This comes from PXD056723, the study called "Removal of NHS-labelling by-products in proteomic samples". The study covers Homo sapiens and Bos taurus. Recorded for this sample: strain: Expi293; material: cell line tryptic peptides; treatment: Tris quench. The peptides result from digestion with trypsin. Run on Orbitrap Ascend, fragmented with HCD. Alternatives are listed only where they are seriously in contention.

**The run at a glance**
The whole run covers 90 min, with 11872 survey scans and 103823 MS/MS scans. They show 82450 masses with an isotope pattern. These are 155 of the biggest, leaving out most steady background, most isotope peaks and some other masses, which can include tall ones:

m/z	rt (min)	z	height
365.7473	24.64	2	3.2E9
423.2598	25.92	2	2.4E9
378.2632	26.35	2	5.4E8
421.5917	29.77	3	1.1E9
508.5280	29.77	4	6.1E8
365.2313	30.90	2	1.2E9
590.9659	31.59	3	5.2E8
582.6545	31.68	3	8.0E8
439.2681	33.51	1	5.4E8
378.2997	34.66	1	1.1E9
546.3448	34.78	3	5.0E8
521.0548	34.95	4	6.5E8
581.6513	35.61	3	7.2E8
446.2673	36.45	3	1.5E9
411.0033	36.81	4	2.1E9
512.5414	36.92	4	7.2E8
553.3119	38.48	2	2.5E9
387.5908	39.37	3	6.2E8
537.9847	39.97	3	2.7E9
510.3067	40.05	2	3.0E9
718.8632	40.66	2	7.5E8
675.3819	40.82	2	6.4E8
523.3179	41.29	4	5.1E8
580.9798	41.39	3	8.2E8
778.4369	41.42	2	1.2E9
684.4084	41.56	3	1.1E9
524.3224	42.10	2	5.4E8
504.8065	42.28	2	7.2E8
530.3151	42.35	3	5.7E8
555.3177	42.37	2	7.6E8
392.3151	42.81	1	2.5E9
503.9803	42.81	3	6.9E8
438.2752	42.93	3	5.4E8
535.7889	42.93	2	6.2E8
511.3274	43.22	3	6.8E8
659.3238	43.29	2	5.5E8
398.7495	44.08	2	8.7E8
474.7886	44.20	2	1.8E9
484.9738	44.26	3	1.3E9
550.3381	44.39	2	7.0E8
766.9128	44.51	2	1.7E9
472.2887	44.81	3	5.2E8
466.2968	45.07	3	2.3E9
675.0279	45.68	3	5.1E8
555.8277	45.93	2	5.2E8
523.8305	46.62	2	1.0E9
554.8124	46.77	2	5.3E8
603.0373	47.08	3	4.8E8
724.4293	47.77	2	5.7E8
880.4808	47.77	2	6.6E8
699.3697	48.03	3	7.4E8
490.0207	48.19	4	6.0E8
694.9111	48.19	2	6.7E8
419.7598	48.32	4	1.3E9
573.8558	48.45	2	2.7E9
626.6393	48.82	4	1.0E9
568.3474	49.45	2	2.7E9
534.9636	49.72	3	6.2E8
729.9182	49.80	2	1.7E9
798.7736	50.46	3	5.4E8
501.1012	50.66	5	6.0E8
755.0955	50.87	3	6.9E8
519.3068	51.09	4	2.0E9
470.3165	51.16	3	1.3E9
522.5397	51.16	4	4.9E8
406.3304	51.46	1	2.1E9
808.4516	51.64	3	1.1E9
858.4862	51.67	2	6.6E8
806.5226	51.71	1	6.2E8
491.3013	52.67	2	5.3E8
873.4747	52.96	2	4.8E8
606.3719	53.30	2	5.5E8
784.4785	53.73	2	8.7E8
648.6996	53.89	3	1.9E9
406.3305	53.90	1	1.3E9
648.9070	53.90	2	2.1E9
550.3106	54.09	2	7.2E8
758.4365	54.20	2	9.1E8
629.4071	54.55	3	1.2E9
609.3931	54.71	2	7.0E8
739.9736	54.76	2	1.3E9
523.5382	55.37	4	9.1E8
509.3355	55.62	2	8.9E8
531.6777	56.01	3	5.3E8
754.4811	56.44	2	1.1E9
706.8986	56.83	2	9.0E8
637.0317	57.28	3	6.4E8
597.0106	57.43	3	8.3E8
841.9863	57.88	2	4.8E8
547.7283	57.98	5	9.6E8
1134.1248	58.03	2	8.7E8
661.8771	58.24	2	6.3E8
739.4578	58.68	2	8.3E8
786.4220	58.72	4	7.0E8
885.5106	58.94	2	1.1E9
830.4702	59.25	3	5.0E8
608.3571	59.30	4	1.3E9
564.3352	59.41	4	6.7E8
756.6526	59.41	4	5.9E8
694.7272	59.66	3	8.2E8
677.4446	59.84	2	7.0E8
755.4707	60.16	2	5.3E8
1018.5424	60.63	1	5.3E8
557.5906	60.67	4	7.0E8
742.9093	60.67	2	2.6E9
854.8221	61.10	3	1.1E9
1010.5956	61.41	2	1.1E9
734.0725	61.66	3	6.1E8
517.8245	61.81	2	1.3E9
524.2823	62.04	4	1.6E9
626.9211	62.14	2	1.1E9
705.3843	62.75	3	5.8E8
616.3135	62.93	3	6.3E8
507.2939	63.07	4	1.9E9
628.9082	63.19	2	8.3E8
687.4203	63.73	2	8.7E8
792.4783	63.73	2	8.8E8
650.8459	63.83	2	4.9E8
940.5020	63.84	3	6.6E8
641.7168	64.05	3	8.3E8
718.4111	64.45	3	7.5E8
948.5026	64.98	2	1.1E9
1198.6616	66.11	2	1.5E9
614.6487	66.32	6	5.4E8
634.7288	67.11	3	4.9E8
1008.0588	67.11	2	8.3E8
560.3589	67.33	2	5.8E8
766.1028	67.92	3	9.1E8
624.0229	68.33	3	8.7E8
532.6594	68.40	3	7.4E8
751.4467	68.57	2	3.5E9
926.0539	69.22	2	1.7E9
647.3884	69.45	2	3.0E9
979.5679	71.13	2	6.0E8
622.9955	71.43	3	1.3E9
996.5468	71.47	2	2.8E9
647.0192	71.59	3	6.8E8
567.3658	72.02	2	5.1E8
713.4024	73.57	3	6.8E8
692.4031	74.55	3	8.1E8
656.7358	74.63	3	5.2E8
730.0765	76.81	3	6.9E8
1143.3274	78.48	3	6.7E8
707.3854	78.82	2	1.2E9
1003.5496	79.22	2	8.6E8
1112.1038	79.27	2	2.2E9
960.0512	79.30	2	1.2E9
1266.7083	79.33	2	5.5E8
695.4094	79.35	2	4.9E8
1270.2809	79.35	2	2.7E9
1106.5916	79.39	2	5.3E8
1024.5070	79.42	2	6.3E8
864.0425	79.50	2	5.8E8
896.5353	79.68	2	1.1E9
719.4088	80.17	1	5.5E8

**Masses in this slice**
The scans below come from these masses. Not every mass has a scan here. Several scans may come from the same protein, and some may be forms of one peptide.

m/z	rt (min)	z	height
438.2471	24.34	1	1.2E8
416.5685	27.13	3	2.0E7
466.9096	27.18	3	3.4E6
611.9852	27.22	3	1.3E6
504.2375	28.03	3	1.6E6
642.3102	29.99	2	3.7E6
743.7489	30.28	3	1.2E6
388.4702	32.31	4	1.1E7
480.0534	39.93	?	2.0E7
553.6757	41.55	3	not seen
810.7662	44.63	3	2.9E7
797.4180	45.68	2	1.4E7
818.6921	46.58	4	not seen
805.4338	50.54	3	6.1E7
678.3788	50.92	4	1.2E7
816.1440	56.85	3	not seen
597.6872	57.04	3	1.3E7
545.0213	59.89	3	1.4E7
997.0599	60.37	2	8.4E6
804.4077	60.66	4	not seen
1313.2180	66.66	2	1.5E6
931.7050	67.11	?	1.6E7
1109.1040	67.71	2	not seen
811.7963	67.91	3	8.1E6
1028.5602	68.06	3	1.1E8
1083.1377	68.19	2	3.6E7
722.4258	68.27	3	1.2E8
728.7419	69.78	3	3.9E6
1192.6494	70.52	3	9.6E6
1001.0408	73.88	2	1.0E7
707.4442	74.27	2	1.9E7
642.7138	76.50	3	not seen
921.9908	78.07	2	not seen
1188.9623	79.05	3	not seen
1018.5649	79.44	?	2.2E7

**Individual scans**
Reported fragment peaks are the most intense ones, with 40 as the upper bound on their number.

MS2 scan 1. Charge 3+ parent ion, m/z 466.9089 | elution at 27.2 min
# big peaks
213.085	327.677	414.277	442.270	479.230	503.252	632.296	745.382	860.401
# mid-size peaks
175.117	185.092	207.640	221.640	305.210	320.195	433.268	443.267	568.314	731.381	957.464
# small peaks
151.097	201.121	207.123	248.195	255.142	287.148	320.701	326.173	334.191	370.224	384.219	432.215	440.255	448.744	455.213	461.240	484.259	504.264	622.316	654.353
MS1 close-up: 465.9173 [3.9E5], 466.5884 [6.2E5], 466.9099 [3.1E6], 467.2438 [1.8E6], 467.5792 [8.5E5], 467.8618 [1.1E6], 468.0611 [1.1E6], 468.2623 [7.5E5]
Matched peaks:
| m/z | ion |
|---|---|
| 175.117 | y1 |
| 432.215 | y3 |
| 503.252 | y4 |
| 632.296 | y5 |
| 745.382 | y6 |
| 860.401 | y7 |
| 957.464 | y8 |
| 479.230 | y8++ |
| 442.270 | b1 |
| 221.640 | b1++ |
| 654.353 | b3 |
| 327.677 | b3++ |
| 384.219 | b4++ |
| 448.744 | b5++ |
| 484.259 | b6++ |
| 414.277 | a1 |
| 461.240 | parent-NH3+++ |
| 185.092 | int. PD-CO |
| 213.085 | int. PD |
| 455.213 | int. PDIE |
| 305.210 | intact tag |
Rank 1: [TMTpro]-HPDIEAQER
Chance of being right: 99%
Competing matches: none

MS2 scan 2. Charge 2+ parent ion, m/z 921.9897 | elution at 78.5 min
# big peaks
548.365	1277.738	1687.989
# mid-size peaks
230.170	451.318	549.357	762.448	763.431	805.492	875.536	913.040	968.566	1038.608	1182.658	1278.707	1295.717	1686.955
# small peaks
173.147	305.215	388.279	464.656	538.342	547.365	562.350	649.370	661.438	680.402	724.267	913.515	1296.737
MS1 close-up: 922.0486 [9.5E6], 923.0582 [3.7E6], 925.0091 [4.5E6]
Matched peaks: nothing assigned
Rank 1: no peptide assigned

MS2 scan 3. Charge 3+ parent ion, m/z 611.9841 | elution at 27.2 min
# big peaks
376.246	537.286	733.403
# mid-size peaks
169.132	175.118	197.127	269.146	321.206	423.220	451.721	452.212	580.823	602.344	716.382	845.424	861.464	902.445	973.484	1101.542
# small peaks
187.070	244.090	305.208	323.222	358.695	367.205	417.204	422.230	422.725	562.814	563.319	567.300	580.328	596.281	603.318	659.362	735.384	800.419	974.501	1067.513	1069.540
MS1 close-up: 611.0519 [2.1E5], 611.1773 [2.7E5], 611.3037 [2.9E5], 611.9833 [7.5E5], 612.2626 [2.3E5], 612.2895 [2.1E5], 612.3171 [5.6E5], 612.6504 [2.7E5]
Matched peaks:
| m/z | ion |
|---|---|
| 175.118 | y1 |
| 537.286 | y5 |
| 269.146 | y5++ |
| 733.403 | y7 |
| 367.205 | y7++ |
| 861.464 | y8 |
| 376.246 | b1 |
| 602.344 | b3 |
| 659.362 | b4 |
| 716.382 | b5 |
| 845.424 | b6 |
| 902.445 | b7 |
| 973.484 | b8 |
| 1101.542 | b9 |
| 358.695 | y7-NH3++ |
| 422.725 | y8-NH3++ |
| 169.132 | int. PV-CO |
| 187.070 | int. EG |
| 197.127 | int. PV |
| 244.090 | int. EGG |
Rank 1: [TMTpro]-APEGGEGAQPVPGHAR
Chance of being right: 99%
Competing matches: none

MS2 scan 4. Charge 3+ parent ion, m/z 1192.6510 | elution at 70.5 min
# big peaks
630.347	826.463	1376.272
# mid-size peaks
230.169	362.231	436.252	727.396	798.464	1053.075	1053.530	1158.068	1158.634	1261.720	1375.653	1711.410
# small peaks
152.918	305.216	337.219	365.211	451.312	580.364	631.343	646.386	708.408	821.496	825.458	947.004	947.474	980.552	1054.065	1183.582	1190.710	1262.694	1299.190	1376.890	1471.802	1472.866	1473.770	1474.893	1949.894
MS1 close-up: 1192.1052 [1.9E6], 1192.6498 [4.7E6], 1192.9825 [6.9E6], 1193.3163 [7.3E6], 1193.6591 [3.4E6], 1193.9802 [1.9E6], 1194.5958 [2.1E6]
Matched peaks:
| m/z | ion |
|---|---|
| 451.312 | y1 |
| 580.364 | y2 |
| 708.408 | y3 |
| 821.496 | y4 |
| 947.004 | y10++ |
| 1053.075 | y12++ |
| 1473.770 | y21++ |
| 362.231 | b1 |
| 630.347 | b4 |
| 727.396 | b5 |
| 826.463 | b6 |
| 980.552 | b8 |
| 1261.720 | b11 |
| 798.464 | a6 |
| 365.211 | int. PGPL |
| 436.252 | int. PGPLA |
Rank 1: [TMTpro]-GPGNPVPGPLAPLPDYMSEEK[TMTpro]LQEK[TMTpro]
Chance of being right: 99%
Competing matches: none

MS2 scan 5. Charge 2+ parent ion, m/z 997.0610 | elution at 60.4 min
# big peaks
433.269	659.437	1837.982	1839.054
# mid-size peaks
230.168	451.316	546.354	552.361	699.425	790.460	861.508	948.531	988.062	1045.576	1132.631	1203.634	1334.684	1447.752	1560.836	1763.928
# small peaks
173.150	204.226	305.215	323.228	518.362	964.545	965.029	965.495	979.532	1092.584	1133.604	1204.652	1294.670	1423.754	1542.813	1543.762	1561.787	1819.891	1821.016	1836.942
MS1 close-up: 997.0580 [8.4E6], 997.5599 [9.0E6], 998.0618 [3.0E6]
Matched peaks:
| m/z | ion |
|---|---|
| 451.316 | y1 |
| 552.361 | y2 |
| 699.425 | y3 |
| 1045.576 | y7 |
| 1132.631 | y8 |
| 1203.634 | y9 |
| 1334.684 | y10 |
| 1447.752 | y11 |
| 1560.836 | y12 |
| 433.269 | b1 |
| 546.354 | b2 |
| 659.437 | b3 |
| 790.460 | b4 |
| 861.508 | b5 |
| 948.531 | b6 |
| 1092.584 | b8 |
| 1294.670 | b10 |
| 1542.813 | b12 |
| 1423.754 | b11-H2O |
| 518.362 | a2 |
| 988.062 | parent-H2O++ |
Rank 1: [TMTpro]-QILMASGSTTFTK[TMTpro]
Chance of being right: 99%
Competing matches: none

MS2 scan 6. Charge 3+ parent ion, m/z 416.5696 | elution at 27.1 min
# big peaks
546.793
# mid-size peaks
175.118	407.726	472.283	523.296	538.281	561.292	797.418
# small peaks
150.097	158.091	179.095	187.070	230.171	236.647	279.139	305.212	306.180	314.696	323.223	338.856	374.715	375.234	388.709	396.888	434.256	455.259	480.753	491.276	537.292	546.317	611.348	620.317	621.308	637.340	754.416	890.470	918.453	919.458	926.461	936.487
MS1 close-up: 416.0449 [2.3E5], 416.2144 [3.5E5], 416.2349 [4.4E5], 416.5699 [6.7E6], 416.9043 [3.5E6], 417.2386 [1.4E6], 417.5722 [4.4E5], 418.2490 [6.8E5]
Matched peaks:
| m/z | ion |
|---|---|
| 175.118 | y1 |
| 375.234 | y3 |
| 472.283 | y4 |
| 236.647 | y4++ |
| 314.696 | y5++ |
| 407.726 | y7++ |
| 434.256 | b1 |
| 491.276 | b2 |
| 620.317 | b3 |
| 388.709 | b4++ |
| 480.753 | b6++ |
| 537.292 | b7++ |
| 158.091 | y1-NH3 |
| 455.259 | y4-NH3 |
| 611.348 | y5-NH3 |
| 306.180 | y5-NH3++ |
| 797.418 | y7-NH3 |
| 187.070 | int. GE |
| 305.212 | intact tag |
Rank 1: [TMTpro]-EGERPSLR
Chance of being right: 99%
Competing matches: none

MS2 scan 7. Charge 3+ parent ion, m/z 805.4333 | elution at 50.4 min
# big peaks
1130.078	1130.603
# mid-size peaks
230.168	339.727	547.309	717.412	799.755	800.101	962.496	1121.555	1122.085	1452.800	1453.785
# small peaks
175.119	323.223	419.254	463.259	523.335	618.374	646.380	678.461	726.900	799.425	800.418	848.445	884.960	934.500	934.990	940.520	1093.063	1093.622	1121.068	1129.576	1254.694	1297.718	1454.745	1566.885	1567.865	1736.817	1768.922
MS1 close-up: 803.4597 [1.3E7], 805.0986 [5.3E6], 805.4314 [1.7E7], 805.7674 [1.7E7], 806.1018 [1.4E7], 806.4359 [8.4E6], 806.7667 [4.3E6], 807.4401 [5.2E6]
Matched peaks:
| m/z | ion |
|---|---|
| 175.119 | y1 |
| 678.461 | y3 |
| 339.727 | y3++ |
| 1254.694 | y8 |
| 1452.800 | y10 |
| 726.900 | y10++ |
| 1768.922 | y13 |
| 884.960 | y13++ |
| 934.500 | y14++ |
| 419.254 | b1 |
| 547.309 | b2 |
| 646.380 | b3 |
| 717.412 | b4 |
| 848.445 | b5 |
| 962.496 | b6 |
| 1736.817 | b13 |
| 618.374 | a3 |
| 799.425 | parent-H2O+++ |
| 799.755 | parent-NH3+++ |
Rank 1: [TMTpro]-NQVAMNPTNTVFDAK[TMTpro]R
Chance of being right: 99%
Competing matches: none

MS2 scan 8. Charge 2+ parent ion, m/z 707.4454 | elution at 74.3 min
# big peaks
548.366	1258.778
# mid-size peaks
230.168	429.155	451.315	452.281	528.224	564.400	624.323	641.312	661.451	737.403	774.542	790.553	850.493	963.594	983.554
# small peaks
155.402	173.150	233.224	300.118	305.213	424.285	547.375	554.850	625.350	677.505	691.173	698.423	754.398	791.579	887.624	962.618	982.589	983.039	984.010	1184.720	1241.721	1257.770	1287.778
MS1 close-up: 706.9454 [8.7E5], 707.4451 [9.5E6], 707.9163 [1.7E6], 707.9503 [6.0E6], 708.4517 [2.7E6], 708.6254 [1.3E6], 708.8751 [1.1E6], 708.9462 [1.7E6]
Matched peaks:
| m/z | ion |
|---|---|
| 451.315 | y1 |
| 564.400 | y2 |
| 790.553 | y4 |
| 962.618 | y6 |
| 452.281 | b1 |
| 624.323 | b3 |
| 737.403 | b4 |
| 850.493 | b5 |
| 963.594 | b6 |
| 547.375 | y2-NH3 |
| 424.285 | a1 |
| 305.213 | intact tag |
Rank 1: [TMTpro]-FGDLILK[TMTpro]
Chance of being right: 60%
Competing matches: none of these, 40%

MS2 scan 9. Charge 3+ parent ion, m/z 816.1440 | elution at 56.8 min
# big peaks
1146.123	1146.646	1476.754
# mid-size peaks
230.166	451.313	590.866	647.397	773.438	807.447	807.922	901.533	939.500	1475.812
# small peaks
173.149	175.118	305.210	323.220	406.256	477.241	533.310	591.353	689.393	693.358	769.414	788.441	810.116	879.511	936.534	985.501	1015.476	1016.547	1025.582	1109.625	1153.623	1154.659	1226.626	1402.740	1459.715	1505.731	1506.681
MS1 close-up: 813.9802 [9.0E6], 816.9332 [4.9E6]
Matched peaks:
| m/z | ion |
|---|---|
| 175.118 | y1 |
| 477.241 | y5 |
| 689.393 | y7 |
| 788.441 | y8 |
| 901.533 | y9 |
| 1016.547 | y10 |
| 1153.623 | y11 |
| 590.866 | b5++ |
| 647.397 | b6++ |
| 773.438 | b8++ |
| 879.511 | b10++ |
| 305.210 | intact tag |
Rank 1: [TMTpro]-LDK[TMTpro]SQIHDIVLVGGSTR
Chance of being right: 90%
Competing matches: none

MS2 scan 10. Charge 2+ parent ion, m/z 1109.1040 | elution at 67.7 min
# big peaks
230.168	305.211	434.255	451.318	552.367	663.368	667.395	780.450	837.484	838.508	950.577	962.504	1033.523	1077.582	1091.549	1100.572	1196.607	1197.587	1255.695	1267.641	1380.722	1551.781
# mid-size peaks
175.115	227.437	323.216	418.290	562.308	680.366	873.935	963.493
Matched peaks:
| m/z | ion |
|---|---|
| 451.318 | y1 |
| 552.367 | y2 |
| 667.395 | y3 |
| 837.484 | y5 |
| 950.577 | y6 |
| 434.255 | b1 |
| 562.308 | b2 |
| 663.368 | b3 |
| 962.504 | b6 |
| 1196.607 | b8 |
| 1267.641 | b9 |
| 1380.722 | b10 |
| 305.211 | intact tag |
Rank 1: [TMTpro]-EQTGLEAYALGLDTK[TMTpro]
Chance of being right: 99%
Competing matches: none

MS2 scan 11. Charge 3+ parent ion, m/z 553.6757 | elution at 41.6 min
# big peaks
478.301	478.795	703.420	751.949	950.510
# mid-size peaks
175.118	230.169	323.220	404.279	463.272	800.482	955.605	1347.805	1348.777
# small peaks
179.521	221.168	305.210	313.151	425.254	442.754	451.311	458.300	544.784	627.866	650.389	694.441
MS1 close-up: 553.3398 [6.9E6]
Matched peaks:
| m/z | ion |
|---|---|
| 175.118 | y1 |
| 955.605 | y6 |
| 478.301 | y6++ |
| 627.866 | y9++ |
| 404.279 | b1 |
| 703.420 | b4 |
| 800.482 | b5 |
| 305.210 | intact tag |
Rank 1: [TMTpro]-VGLEPPPGK[TMTpro]R with an M+1 precursor
Chance of being right: 70%
Competing matches: none of these, 30%

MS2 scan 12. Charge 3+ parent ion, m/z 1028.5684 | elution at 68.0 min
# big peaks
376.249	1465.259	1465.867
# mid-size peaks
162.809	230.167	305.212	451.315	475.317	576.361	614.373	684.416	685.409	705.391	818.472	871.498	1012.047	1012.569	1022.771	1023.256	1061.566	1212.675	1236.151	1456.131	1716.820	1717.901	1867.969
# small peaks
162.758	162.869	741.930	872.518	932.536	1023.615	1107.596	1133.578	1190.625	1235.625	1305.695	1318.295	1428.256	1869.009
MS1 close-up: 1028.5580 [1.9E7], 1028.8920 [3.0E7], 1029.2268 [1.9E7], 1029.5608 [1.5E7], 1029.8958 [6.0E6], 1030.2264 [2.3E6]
Matched peaks:
| m/z | ion |
|---|---|
| 451.315 | y1 |
| 614.373 | y2 |
| 685.409 | y3 |
| 871.498 | y5 |
| 684.416 | y9++ |
| 741.930 | y10++ |
| 1012.047 | y15++ |
| 1133.578 | y17++ |
| 376.249 | b1 |
| 475.317 | b2 |
| 576.361 | b3 |
| 705.391 | b4 |
| 818.472 | b5 |
| 932.536 | b6 |
| 1061.566 | b7 |
| 1716.820 | b13 |
| 1235.625 | b20++ |
| 305.212 | intact tag |
Rank 1: [TMTpro]-AVTELNEPLSNEDRNLLSVAYK[TMTpro]
Chance of being right: 90%
Competing matches: none

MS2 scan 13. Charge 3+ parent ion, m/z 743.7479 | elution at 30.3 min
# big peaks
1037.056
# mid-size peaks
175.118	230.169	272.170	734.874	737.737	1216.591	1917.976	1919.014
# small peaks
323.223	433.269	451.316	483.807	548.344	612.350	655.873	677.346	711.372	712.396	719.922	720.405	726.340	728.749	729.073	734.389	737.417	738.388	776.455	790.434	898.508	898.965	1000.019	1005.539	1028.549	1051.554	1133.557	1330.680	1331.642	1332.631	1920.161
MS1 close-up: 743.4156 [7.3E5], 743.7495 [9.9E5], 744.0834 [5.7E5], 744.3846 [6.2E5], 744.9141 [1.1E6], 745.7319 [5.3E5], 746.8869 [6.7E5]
Matched peaks:
| m/z | ion |
|---|---|
| 175.118 | y1 |
| 677.346 | y6 |
| 790.434 | y7 |
| 1005.539 | y9 |
| 898.508 | y13++ |
| 433.269 | b1 |
| 483.807 | b3++ |
| 548.344 | b4++ |
| 612.350 | b5++ |
| 655.873 | b6++ |
| 719.922 | b7++ |
| 776.455 | b8++ |
| 737.417 | parent-H2O+++ |
| 737.737 | parent-NH3+++ |
Rank 1: [TMTpro]-QTK[TMTpro]EQSQLTATQTR with an M+1 precursor
Chance of being right: 99%
Competing matches: none

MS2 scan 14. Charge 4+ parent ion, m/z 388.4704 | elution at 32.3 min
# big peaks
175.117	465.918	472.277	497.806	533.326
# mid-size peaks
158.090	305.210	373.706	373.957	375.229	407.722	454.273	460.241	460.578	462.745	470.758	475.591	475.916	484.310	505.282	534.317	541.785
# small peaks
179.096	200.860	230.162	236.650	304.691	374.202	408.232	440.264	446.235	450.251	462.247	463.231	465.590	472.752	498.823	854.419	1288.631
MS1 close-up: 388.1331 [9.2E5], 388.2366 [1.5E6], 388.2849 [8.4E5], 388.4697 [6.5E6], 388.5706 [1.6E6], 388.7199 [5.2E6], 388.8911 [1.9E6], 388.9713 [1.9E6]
Against scan 6, the neutral mass is about 303.17 Da heavier. The peaks in common include scan 6's y1, y3, y4, y4++ and y7++.
Matched peaks:
| m/z | ion |
|---|---|
| 175.117 | y1 |
| 375.229 | y3 |
| 472.277 | y4 |
| 236.650 | y4++ |
| 407.722 | y7++ |
| 304.691 | b2++ |
| 462.247 | b5++ |
| 158.090 | y1-NH3 |
| 454.273 | y4-H2O |
| 541.785 | y9-NH3++ |
| 305.210 | intact tag |
Rank 1: [TMTpro]-FREGERPSLR
Chance of being right: 95%
Competing matches: none

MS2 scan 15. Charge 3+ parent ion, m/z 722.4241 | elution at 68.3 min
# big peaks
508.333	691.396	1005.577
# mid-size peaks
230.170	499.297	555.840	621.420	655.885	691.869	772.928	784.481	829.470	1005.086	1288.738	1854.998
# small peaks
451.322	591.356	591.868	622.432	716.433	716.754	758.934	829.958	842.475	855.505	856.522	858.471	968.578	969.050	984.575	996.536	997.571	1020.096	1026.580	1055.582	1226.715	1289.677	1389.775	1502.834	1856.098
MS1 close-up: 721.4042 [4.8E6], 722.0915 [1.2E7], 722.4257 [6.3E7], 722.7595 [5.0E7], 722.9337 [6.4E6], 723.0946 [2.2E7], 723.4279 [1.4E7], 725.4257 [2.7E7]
Matched peaks:
| m/z | ion |
|---|---|
| 451.322 | y1 |
| 508.333 | y2 |
| 621.420 | y3 |
| 784.481 | y4 |
| 855.505 | y5 |
| 1055.582 | y7 |
| 499.297 | b3++ |
| 555.840 | b4++ |
| 591.356 | b5++ |
| 655.885 | b6++ |
| 691.396 | b7++ |
| 772.928 | b8++ |
| 829.470 | b9++ |
| 716.754 | parent-NH3+++ |
Rank 1: [TMTpro]-MK[TMTpro]EIAEAYLGK[TMTpro]
Chance of being right: 99%
Competing matches: none

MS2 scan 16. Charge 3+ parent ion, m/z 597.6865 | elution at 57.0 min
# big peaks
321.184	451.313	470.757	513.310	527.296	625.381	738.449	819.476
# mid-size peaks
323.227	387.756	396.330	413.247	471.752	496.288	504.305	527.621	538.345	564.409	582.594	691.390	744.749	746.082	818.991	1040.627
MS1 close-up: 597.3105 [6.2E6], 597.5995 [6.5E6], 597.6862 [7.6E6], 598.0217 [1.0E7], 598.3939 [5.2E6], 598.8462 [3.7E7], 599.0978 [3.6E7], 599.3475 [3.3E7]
Matched peaks:
| m/z | ion |
|---|---|
| 451.313 | y1 |
| 538.345 | y2 |
| 625.381 | y3 |
| 738.449 | y4 |
| 504.305 | b2 |
| 321.184 | b3++ |
| 413.247 | b5++ |
| 470.757 | b6++ |
| 527.296 | b7++ |
Rank 1: [TMTpro]-AQHLADILSSK[TMTpro]
Chance of being right: 99%
Competing matches: none

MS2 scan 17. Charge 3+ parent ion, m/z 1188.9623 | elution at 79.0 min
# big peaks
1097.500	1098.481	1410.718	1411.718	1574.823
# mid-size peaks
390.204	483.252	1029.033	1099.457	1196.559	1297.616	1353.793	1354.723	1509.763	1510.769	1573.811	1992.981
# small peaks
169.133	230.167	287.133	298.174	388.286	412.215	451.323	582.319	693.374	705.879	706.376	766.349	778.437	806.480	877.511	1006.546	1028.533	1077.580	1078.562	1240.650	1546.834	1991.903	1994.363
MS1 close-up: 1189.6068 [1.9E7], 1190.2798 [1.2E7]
Matched peaks:
| m/z | ion |
|---|---|
| 390.204 | y3 |
| 766.349 | y6 |
| 1097.500 | y9 |
| 1196.559 | y10 |
| 1297.616 | y11 |
| 287.133 | int. TNA |
| 298.174 | int. TVP |
Rank 1: [TMTpro]-EIAEAYLGK[TMTpro]TVTNAVVTVPAYFNDSQR
Chance of being right: 60%
Competing matches: none of these, 40%

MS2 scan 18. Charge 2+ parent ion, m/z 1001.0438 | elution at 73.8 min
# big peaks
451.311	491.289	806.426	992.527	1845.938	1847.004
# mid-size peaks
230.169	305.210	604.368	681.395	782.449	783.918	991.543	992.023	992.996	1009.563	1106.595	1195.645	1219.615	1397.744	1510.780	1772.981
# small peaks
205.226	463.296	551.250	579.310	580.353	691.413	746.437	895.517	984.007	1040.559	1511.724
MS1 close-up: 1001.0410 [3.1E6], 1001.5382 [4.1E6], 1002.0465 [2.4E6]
Matched peaks:
| m/z | ion |
|---|---|
| 451.311 | y1 |
| 580.353 | y2 |
| 681.395 | y3 |
| 782.449 | y4 |
| 895.517 | y5 |
| 1009.563 | y6 |
| 1195.645 | y7 |
| 1510.780 | y10 |
| 491.289 | b1 |
| 604.368 | b2 |
| 691.413 | b3 |
| 806.426 | b4 |
| 992.527 | b5 |
| 1219.615 | b7 |
| 991.543 | y6-H2O |
| 463.296 | a1 |
| 992.023 | parent-H2O++ |
| 305.210 | intact tag |
Rank 1: [TMTpro]-WISDWNLTTEK[TMTpro]
Chance of being right: 99%
Competing matches: none

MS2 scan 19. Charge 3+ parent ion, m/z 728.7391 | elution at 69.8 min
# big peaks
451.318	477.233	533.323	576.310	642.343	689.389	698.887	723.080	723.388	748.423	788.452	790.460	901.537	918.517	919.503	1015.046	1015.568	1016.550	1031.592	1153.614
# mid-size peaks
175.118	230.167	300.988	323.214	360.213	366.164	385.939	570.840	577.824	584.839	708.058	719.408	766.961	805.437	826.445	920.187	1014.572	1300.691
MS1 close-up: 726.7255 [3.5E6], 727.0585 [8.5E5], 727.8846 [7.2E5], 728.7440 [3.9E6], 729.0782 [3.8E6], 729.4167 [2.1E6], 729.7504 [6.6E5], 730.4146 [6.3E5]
Relative to scan 9, this peptide measures about 262.21 Da lighter. Shared peaks include that scan's y1, y5, y7, y8, y9, y10 and y11. Moved by the same mass, divided by the ion's charge: scan 9's b8++ to 642.343.
Matched peaks:
| m/z | ion |
|---|---|
| 175.118 | y1 |
| 477.233 | y5 |
| 576.310 | y6 |
| 689.389 | y7 |
| 788.452 | y8 |
| 901.537 | y9 |
| 1016.550 | y10 |
| 1153.614 | y11 |
| 826.445 | y15++ |
| 533.323 | b2 |
| 790.460 | b4 |
| 918.517 | b5 |
| 1031.592 | b6 |
| 584.839 | b7++ |
| 642.343 | b8++ |
| 698.887 | b9++ |
| 748.423 | b10++ |
| 1014.572 | b6-NH3 |
| 723.080 | parent-NH3+++ |
Rank 1: [TMTpro]-LDK[Acetyl]SQIHDIVLVGGSTR
Chance of being right: 90%
Competing matches: none

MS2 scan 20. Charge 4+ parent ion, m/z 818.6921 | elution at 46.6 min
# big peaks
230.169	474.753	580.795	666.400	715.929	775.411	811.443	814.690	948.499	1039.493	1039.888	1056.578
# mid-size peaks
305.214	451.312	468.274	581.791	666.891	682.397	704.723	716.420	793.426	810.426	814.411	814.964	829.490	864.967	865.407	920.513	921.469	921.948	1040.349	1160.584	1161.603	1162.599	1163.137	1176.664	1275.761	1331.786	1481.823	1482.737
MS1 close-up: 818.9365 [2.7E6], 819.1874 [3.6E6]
Matched peaks:
| m/z | ion |
|---|---|
| 451.312 | y1 |
| 1331.786 | y6 |
| 666.400 | y6++ |
| 715.929 | y7++ |
| 829.490 | y9++ |
| 1056.578 | y13++ |
| 704.723 | y13+++ |
| 1162.599 | y15++ |
| 775.411 | y15+++ |
| 468.274 | b1 |
| 682.397 | b3 |
| 811.443 | b4 |
| 948.499 | b5 |
| 474.753 | b5++ |
| 1160.584 | b7 |
| 580.795 | b7++ |
| 793.426 | b4-H2O |
| 920.513 | a5 |
| 305.214 | intact tag |
Rank 1: [TMTpro]-YLTEHPDPNNENIVGYNNK[TMTpro]K[TMTpro]
Chance of being right: 90%
Competing matches: none

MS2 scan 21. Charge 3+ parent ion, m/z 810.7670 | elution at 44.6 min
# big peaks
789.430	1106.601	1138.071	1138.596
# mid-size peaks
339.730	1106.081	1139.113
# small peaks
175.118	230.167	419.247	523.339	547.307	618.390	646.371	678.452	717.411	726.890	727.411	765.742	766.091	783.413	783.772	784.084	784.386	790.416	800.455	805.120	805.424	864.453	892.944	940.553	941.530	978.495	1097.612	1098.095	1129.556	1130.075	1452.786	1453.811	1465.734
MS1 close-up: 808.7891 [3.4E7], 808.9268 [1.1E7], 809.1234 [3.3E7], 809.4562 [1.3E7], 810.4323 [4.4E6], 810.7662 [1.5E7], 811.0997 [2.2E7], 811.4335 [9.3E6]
Compared with scan 7, the neutral mass is about 16.00 Da heavier. Recurring here: that scan's b2, b3, b4, y1, y3, y3++, y10 and y10++. Moved by the same mass, divided by the ion's charge: scan 7's b5 to 864.453, b6 to 978.495, y13++ to 892.944.
Matched peaks:
| m/z | ion |
|---|---|
| 175.118 | y1 |
| 678.452 | y3 |
| 339.730 | y3++ |
| 940.553 | y5 |
| 1452.786 | y10 |
| 726.890 | y10++ |
| 892.944 | y13++ |
| 419.247 | b1 |
| 547.307 | b2 |
| 646.371 | b3 |
| 717.411 | b4 |
| 864.453 | b5 |
| 978.495 | b6 |
| 800.455 | b5-CH4SO |
| 618.390 | a3 |
| 789.430 | parent-CH4SO+++ |
Rank 1: [TMTpro]-NQVAM[Oxidation]NPTNTVFDAK[TMTpro]R
Chance of being right: 90%
Competing matches: none

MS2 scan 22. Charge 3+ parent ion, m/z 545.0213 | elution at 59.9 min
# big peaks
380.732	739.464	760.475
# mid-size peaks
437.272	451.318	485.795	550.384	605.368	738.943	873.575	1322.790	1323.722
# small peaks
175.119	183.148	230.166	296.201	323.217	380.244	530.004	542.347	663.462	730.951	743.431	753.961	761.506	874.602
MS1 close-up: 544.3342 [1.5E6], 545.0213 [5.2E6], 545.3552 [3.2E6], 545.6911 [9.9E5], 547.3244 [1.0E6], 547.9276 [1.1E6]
Matched peaks:
| m/z | ion |
|---|---|
| 451.318 | y1 |
| 550.384 | y2 |
| 663.462 | y3 |
| 323.217 | b3++ |
| 760.475 | b4 |
| 380.732 | b4++ |
| 437.272 | b5++ |
| 485.795 | b6++ |
| 542.347 | b7++ |
| 743.431 | b4-NH3 |
Rank 1: [TMTpro]-RALDIPLVK[TMTpro]
Chance of being right: 99%
Competing matches: none

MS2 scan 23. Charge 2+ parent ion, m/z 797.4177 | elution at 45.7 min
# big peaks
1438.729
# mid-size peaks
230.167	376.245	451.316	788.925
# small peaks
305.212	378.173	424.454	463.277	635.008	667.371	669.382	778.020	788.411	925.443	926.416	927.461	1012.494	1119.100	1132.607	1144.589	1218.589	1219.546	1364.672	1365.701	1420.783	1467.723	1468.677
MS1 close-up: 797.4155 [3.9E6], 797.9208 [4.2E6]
Matched peaks:
| m/z | ion |
|---|---|
| 451.316 | y1 |
| 669.382 | y3 |
| 927.461 | y5 |
| 1218.589 | y8 |
| 376.245 | b1 |
| 463.277 | b2 |
| 667.371 | b4 |
| 925.443 | b6 |
| 1012.494 | b7 |
| 788.411 | parent-H2O++ |
| 305.212 | intact tag |
Rank 1: [TMTpro]-ASGFEESMK[TMTpro]
Chance of being right: 99%
Competing matches: none

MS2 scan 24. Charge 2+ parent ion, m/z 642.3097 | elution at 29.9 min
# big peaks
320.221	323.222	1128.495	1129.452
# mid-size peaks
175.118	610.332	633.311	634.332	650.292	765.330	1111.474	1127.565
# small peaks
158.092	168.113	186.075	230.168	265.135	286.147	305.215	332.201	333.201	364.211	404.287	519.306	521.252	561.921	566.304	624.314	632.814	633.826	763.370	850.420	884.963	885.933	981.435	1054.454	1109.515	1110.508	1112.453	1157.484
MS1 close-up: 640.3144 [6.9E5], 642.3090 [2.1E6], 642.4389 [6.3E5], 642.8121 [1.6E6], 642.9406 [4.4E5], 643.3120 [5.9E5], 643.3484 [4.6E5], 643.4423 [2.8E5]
Matched peaks:
| m/z | ion |
|---|---|
| 175.118 | y1 |
| 521.252 | y4 |
| 650.292 | y5 |
| 765.330 | y6 |
| 404.287 | b1 |
| 519.306 | b2 |
| 634.332 | b3 |
| 763.370 | b4 |
| 850.420 | b5 |
| 981.435 | b6 |
| 1109.515 | b7 |
| 158.092 | y1-NH3 |
| 286.147 | y2-NH3 |
| 633.311 | parent-H2O++ |
| 305.215 | intact tag |
Rank 1: [TMTpro]-VDDESMQR
Chance of being right: 99%
Competing matches: none

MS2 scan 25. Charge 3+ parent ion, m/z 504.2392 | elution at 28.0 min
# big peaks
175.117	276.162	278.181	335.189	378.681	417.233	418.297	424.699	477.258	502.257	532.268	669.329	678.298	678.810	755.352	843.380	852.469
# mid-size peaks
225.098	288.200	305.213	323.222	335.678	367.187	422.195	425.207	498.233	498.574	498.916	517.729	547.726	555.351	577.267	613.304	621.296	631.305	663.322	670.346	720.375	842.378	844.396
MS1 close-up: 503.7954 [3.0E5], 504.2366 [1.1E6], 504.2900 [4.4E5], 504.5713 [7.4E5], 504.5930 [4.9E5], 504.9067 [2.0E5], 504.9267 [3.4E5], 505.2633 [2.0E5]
Matched peaks:
| m/z | ion |
|---|---|
| 175.117 | y1 |
| 532.268 | y4 |
| 669.329 | y5 |
| 378.681 | y6++ |
| 517.729 | y8++ |
| 477.258 | b2 |
| 755.352 | b4 |
| 842.378 | b5 |
| 498.233 | parent-H2O+++ |
| 305.213 | intact tag |
Rank 1: [TMTpro]-GDYDSHDIER
Chance of being right: 98%
Competing matches: none

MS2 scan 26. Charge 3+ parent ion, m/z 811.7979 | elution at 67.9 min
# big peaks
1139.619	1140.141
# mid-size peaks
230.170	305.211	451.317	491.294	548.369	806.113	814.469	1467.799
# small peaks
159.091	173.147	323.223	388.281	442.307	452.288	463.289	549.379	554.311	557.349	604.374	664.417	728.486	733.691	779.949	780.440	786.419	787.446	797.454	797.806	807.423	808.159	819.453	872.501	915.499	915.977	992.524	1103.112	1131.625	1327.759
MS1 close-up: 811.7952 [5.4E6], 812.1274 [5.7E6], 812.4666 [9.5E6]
Relative to scan 18, the neutral mass is about 432.30 Da heavier. The peaks in common include scan 18's b1, b2, b5 and y1.
Matched peaks:
| m/z | ion |
|---|---|
| 451.317 | y1 |
| 442.307 | y2++ |
| 557.349 | y4++ |
| 664.417 | y6++ |
| 814.469 | y8++ |
| 915.499 | y10++ |
| 491.294 | b1 |
| 604.374 | b2 |
| 992.524 | b5 |
| 463.289 | a1 |
| 806.113 | parent-NH3+++ |
| 159.091 | imm. W |
| 305.211 | intact tag |
Rank 1: [TMTpro]-WISDWNLTTEK[TMTpro]K[TMTpro]
Chance of being right: 99%
Competing matches: none

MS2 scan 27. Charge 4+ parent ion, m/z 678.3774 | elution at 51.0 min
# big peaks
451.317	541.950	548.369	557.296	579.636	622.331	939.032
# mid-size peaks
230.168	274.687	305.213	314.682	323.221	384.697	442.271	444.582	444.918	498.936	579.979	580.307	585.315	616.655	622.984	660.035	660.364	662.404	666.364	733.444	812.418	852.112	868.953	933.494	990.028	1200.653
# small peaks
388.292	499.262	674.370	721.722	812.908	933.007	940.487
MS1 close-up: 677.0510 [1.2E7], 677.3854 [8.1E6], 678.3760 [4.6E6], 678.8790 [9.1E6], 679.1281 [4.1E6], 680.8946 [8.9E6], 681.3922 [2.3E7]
Matched peaks:
| m/z | ion |
|---|---|
| 451.317 | y1 |
| 548.369 | y2 |
| 274.687 | y2++ |
| 662.404 | y3 |
| 733.444 | y4 |
| 442.271 | b1 |
| 557.296 | b2 |
| 384.697 | b4++ |
| 666.364 | b6++ |
| 444.582 | b6+++ |
| 498.936 | b7+++ |
| 812.418 | b8++ |
| 541.950 | b8+++ |
| 868.953 | b9++ |
| 579.636 | b9+++ |
| 933.007 | b10++ |
| 622.331 | b10+++ |
| 660.035 | b11+++ |
| 721.722 | b13+++ |
| 305.213 | intact tag |
| 444.918 | b6+++ isotope |
| 660.364 | b11+++ isotope |
Rank 1: [TMTpro]-HDPNMK[TMTpro]YELQLANPK[TMTpro]
Chance of being right: 99%
Competing matches: none

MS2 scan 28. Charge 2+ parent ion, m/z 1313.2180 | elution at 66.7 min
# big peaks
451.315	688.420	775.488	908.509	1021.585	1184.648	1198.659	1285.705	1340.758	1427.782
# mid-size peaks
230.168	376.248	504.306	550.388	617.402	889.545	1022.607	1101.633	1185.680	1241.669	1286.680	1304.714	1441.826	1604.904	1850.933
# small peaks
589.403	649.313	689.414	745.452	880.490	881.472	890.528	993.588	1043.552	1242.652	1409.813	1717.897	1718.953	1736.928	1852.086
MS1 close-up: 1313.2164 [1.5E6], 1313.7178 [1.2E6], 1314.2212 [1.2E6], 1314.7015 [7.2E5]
Matched peaks:
| m/z | ion |
|---|---|
| 451.315 | y1 |
| 550.388 | y2 |
| 775.488 | y4 |
| 889.545 | y5 |
| 1101.633 | y7 |
| 1198.659 | y8 |
| 1285.705 | y9 |
| 1717.897 | y13 |
| 376.248 | b1 |
| 504.306 | b2 |
| 617.402 | b3 |
| 688.420 | b4 |
| 745.452 | b5 |
| 908.509 | b6 |
| 1021.585 | b7 |
| 1184.648 | b8 |
| 1241.669 | b9 |
| 1340.758 | b10 |
| 1427.782 | b11 |
| 1736.928 | b14 |
| 1850.933 | b15 |
| 589.403 | a3 |
| 1304.714 | parent-NH3++ |
Rank 1: [TMTpro]-AQIAGYLYGVSPPDNPQVK[TMTpro]
Chance of being right: 99%
Competing matches: none

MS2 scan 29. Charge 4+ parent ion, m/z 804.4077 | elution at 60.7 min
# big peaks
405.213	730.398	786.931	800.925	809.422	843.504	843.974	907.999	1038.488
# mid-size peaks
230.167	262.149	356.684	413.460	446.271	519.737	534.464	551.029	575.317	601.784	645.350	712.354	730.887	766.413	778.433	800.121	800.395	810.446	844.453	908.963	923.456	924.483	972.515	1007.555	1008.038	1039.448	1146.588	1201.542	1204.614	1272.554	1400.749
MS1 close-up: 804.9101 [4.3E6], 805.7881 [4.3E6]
Matched peaks:
| m/z | ion |
|---|---|
| 262.149 | y2 |
| 446.271 | y4 |
| 575.317 | y5 |
| 356.684 | y6++ |
| 809.422 | y7 |
| 405.213 | y7++ |
| 923.456 | y8 |
| 1038.488 | y9 |
| 1201.542 | y10 |
| 645.350 | b8++ |
| 730.398 | b10++ |
| 786.931 | b11++ |
| 907.999 | b13++ |
| 1007.555 | b15++ |
| 1146.588 | b17++ |
| 778.433 | b11-NH3++ |
Rank 1: [TMTpro]-LNQSQREELGLIEQAYDNPHEALSR
Chance of being right: 99%
Competing matches: none

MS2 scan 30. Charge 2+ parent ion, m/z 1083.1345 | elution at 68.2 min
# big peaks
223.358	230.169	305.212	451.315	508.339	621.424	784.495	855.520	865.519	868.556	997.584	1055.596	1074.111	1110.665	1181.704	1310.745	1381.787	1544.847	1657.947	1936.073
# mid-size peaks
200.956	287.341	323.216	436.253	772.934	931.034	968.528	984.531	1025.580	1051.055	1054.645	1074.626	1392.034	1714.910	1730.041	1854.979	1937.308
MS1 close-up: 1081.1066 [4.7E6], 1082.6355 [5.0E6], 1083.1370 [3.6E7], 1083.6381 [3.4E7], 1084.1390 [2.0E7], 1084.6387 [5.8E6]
The same neutral mass as scan 15, in a different charge state and at about the same time. Shared peaks include scan 15's b8++, y1, y2, y3, y4, y5 and y7.
Matched peaks:
| m/z | ion |
|---|---|
| 451.315 | y1 |
| 508.339 | y2 |
| 621.424 | y3 |
| 784.495 | y4 |
| 855.520 | y5 |
| 1055.596 | y7 |
| 1730.041 | y10 |
| 865.519 | y10++ |
| 436.253 | b1 |
| 868.556 | b2 |
| 997.584 | b3 |
| 1110.665 | b4 |
| 1181.704 | b5 |
| 1310.745 | b6 |
| 1381.787 | b7 |
| 1544.847 | b8 |
| 772.934 | b8++ |
| 1657.947 | b9 |
| 1074.626 | parent-NH3++ |
| 305.212 | intact tag |
Rank 1: [TMTpro]-MK[TMTpro]EIAEAYLGK[TMTpro]
Chance of being right: 99%
Competing matches: none

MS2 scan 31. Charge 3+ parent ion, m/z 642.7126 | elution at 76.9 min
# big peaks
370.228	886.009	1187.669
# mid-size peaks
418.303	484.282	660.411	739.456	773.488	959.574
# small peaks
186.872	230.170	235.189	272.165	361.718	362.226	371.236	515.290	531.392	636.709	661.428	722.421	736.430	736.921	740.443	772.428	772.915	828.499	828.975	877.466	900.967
Matched peaks:
| m/z | ion |
|---|---|
| 739.456 | y6 |
| 370.228 | y6++ |
| 484.282 | y8++ |
| 418.303 | b1 |
| 531.392 | b2 |
| 959.574 | b6 |
| 1187.669 | b8 |
| 722.421 | y6-NH3 |
| 361.718 | y6-NH3++ |
| 636.709 | parent-H2O+++ |
| 371.236 | int. TLR |
Rank 1: [TMTpro]-LLELADIDPTLRPR
Chance of being right: 90%
Competing matches: none

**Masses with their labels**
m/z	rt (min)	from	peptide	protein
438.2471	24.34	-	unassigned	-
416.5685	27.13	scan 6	[TMTpro]-EGERPSLR	EIF3M
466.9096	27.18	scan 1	[TMTpro]-HPDIEAQER	LSS
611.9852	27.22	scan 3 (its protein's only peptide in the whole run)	[TMTpro]-APEGGEGAQPVPGHAR	BCOR (rests on one peptide)
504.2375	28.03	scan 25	[TMTpro]-GDYDSHDIER	PRPF8
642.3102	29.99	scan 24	[TMTpro]-VDDESMQR	PRPF8
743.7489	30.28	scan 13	[TMTpro]-QTK[TMTpro]EQSQLTATQTR with an M+1 precursor	PRPF8
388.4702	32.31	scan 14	[TMTpro]-FREGERPSLR	EIF3M
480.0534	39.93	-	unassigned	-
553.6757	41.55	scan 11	[TMTpro]-VGLEPPPGK[TMTpro]R with an M+1 precursor (uncertain)	NTPCR, if the peptide is right
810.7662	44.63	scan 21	[TMTpro]-NQVAM[Oxidation]NPTNTVFDAK[TMTpro]R	HSPA8
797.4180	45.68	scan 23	[TMTpro]-ASGFEESMK[TMTpro]	PRPF8
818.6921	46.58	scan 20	[TMTpro]-YLTEHPDPNNENIVGYNNK[TMTpro]K[TMTpro]	PRPF8
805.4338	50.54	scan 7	[TMTpro]-NQVAMNPTNTVFDAK[TMTpro]R	HSPA8
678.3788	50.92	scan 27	[TMTpro]-HDPNMK[TMTpro]YELQLANPK[TMTpro]	PRPF8
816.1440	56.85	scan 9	[TMTpro]-LDK[TMTpro]SQIHDIVLVGGSTR	HSPA8
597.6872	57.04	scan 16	[TMTpro]-AQHLADILSSK[TMTpro]	DDX20
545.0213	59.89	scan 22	[TMTpro]-RALDIPLVK[TMTpro]	PRPF8
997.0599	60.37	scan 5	[TMTpro]-QILMASGSTTFTK[TMTpro]	PRPF8
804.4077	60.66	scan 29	[TMTpro]-LNQSQREELGLIEQAYDNPHEALSR	PRPF8
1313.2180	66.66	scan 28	[TMTpro]-AQIAGYLYGVSPPDNPQVK[TMTpro]	PRPF8
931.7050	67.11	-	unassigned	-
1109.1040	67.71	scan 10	[TMTpro]-EQTGLEAYALGLDTK[TMTpro]	LSS
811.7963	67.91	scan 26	[TMTpro]-WISDWNLTTEK[TMTpro]K[TMTpro]	EIF3M
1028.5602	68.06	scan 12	[TMTpro]-AVTELNEPLSNEDRNLLSVAYK[TMTpro]	YWHAH
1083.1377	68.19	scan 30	[TMTpro]-MK[TMTpro]EIAEAYLGK[TMTpro]	HSPA8
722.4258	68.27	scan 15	[TMTpro]-MK[TMTpro]EIAEAYLGK[TMTpro]	HSPA8
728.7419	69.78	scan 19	[TMTpro]-LDK[Acetyl]SQIHDIVLVGGSTR	HSPA8
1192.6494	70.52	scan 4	[TMTpro]-GPGNPVPGPLAPLPDYMSEEK[TMTpro]LQEK[TMTpro]	PRPF8
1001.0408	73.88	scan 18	[TMTpro]-WISDWNLTTEK[TMTpro]	EIF3M
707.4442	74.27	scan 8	[TMTpro]-FGDLILK[TMTpro] (uncertain)	PRPF8 (or a close relative), if the peptide is right
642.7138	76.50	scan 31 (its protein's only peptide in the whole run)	[TMTpro]-LLELADIDPTLRPR	TFB1M (rests on one peptide)
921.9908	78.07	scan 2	unassigned	-
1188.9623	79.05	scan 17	[TMTpro]-EIAEAYLGK[TMTpro]TVTNAVVTVPAYFNDSQR (uncertain)	HSPA8, if the peptide is right
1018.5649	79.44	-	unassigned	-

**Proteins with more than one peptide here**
- Scans 1 and 10: 2 peptides of Lanosterol synthase (LSS, P48449). These scans cover residues 47-61 and 664-672 of its 732 residues.
- Scans 4, 5, 13, 20, 22, 23, 24, 25, 27, 28 and 29: 11 peptides of Pre-mRNA-processing-splicing factor 8 (PRPF8, Q6P2Q9). These scans cover residues 9-33, 420-428, 856-880, 1113-1132, 1232-1239, 1246-1258, 1506-1514, 1669-1678, 2032-2045, 2122-2140 and 2288-2302 of its 2335 residues. Scan 8 may belong here too.
- Scans 6, 14, 18 and 26: 4 peptides of Eukaryotic translation initiation factor 3 subunit M (EIF3M, Q7L2H7). These scans cover residues 93-102 and 150-161 of its 374 residues.
- Scans 7, 9, 15, 19, 21 and 30: 3 peptides of Heat shock cognate 71 kDa protein (HSPA8, P11142). These scans cover residues 57-72, 127-137 and 326-342 of its 646 residues. Scan 17 may belong here too.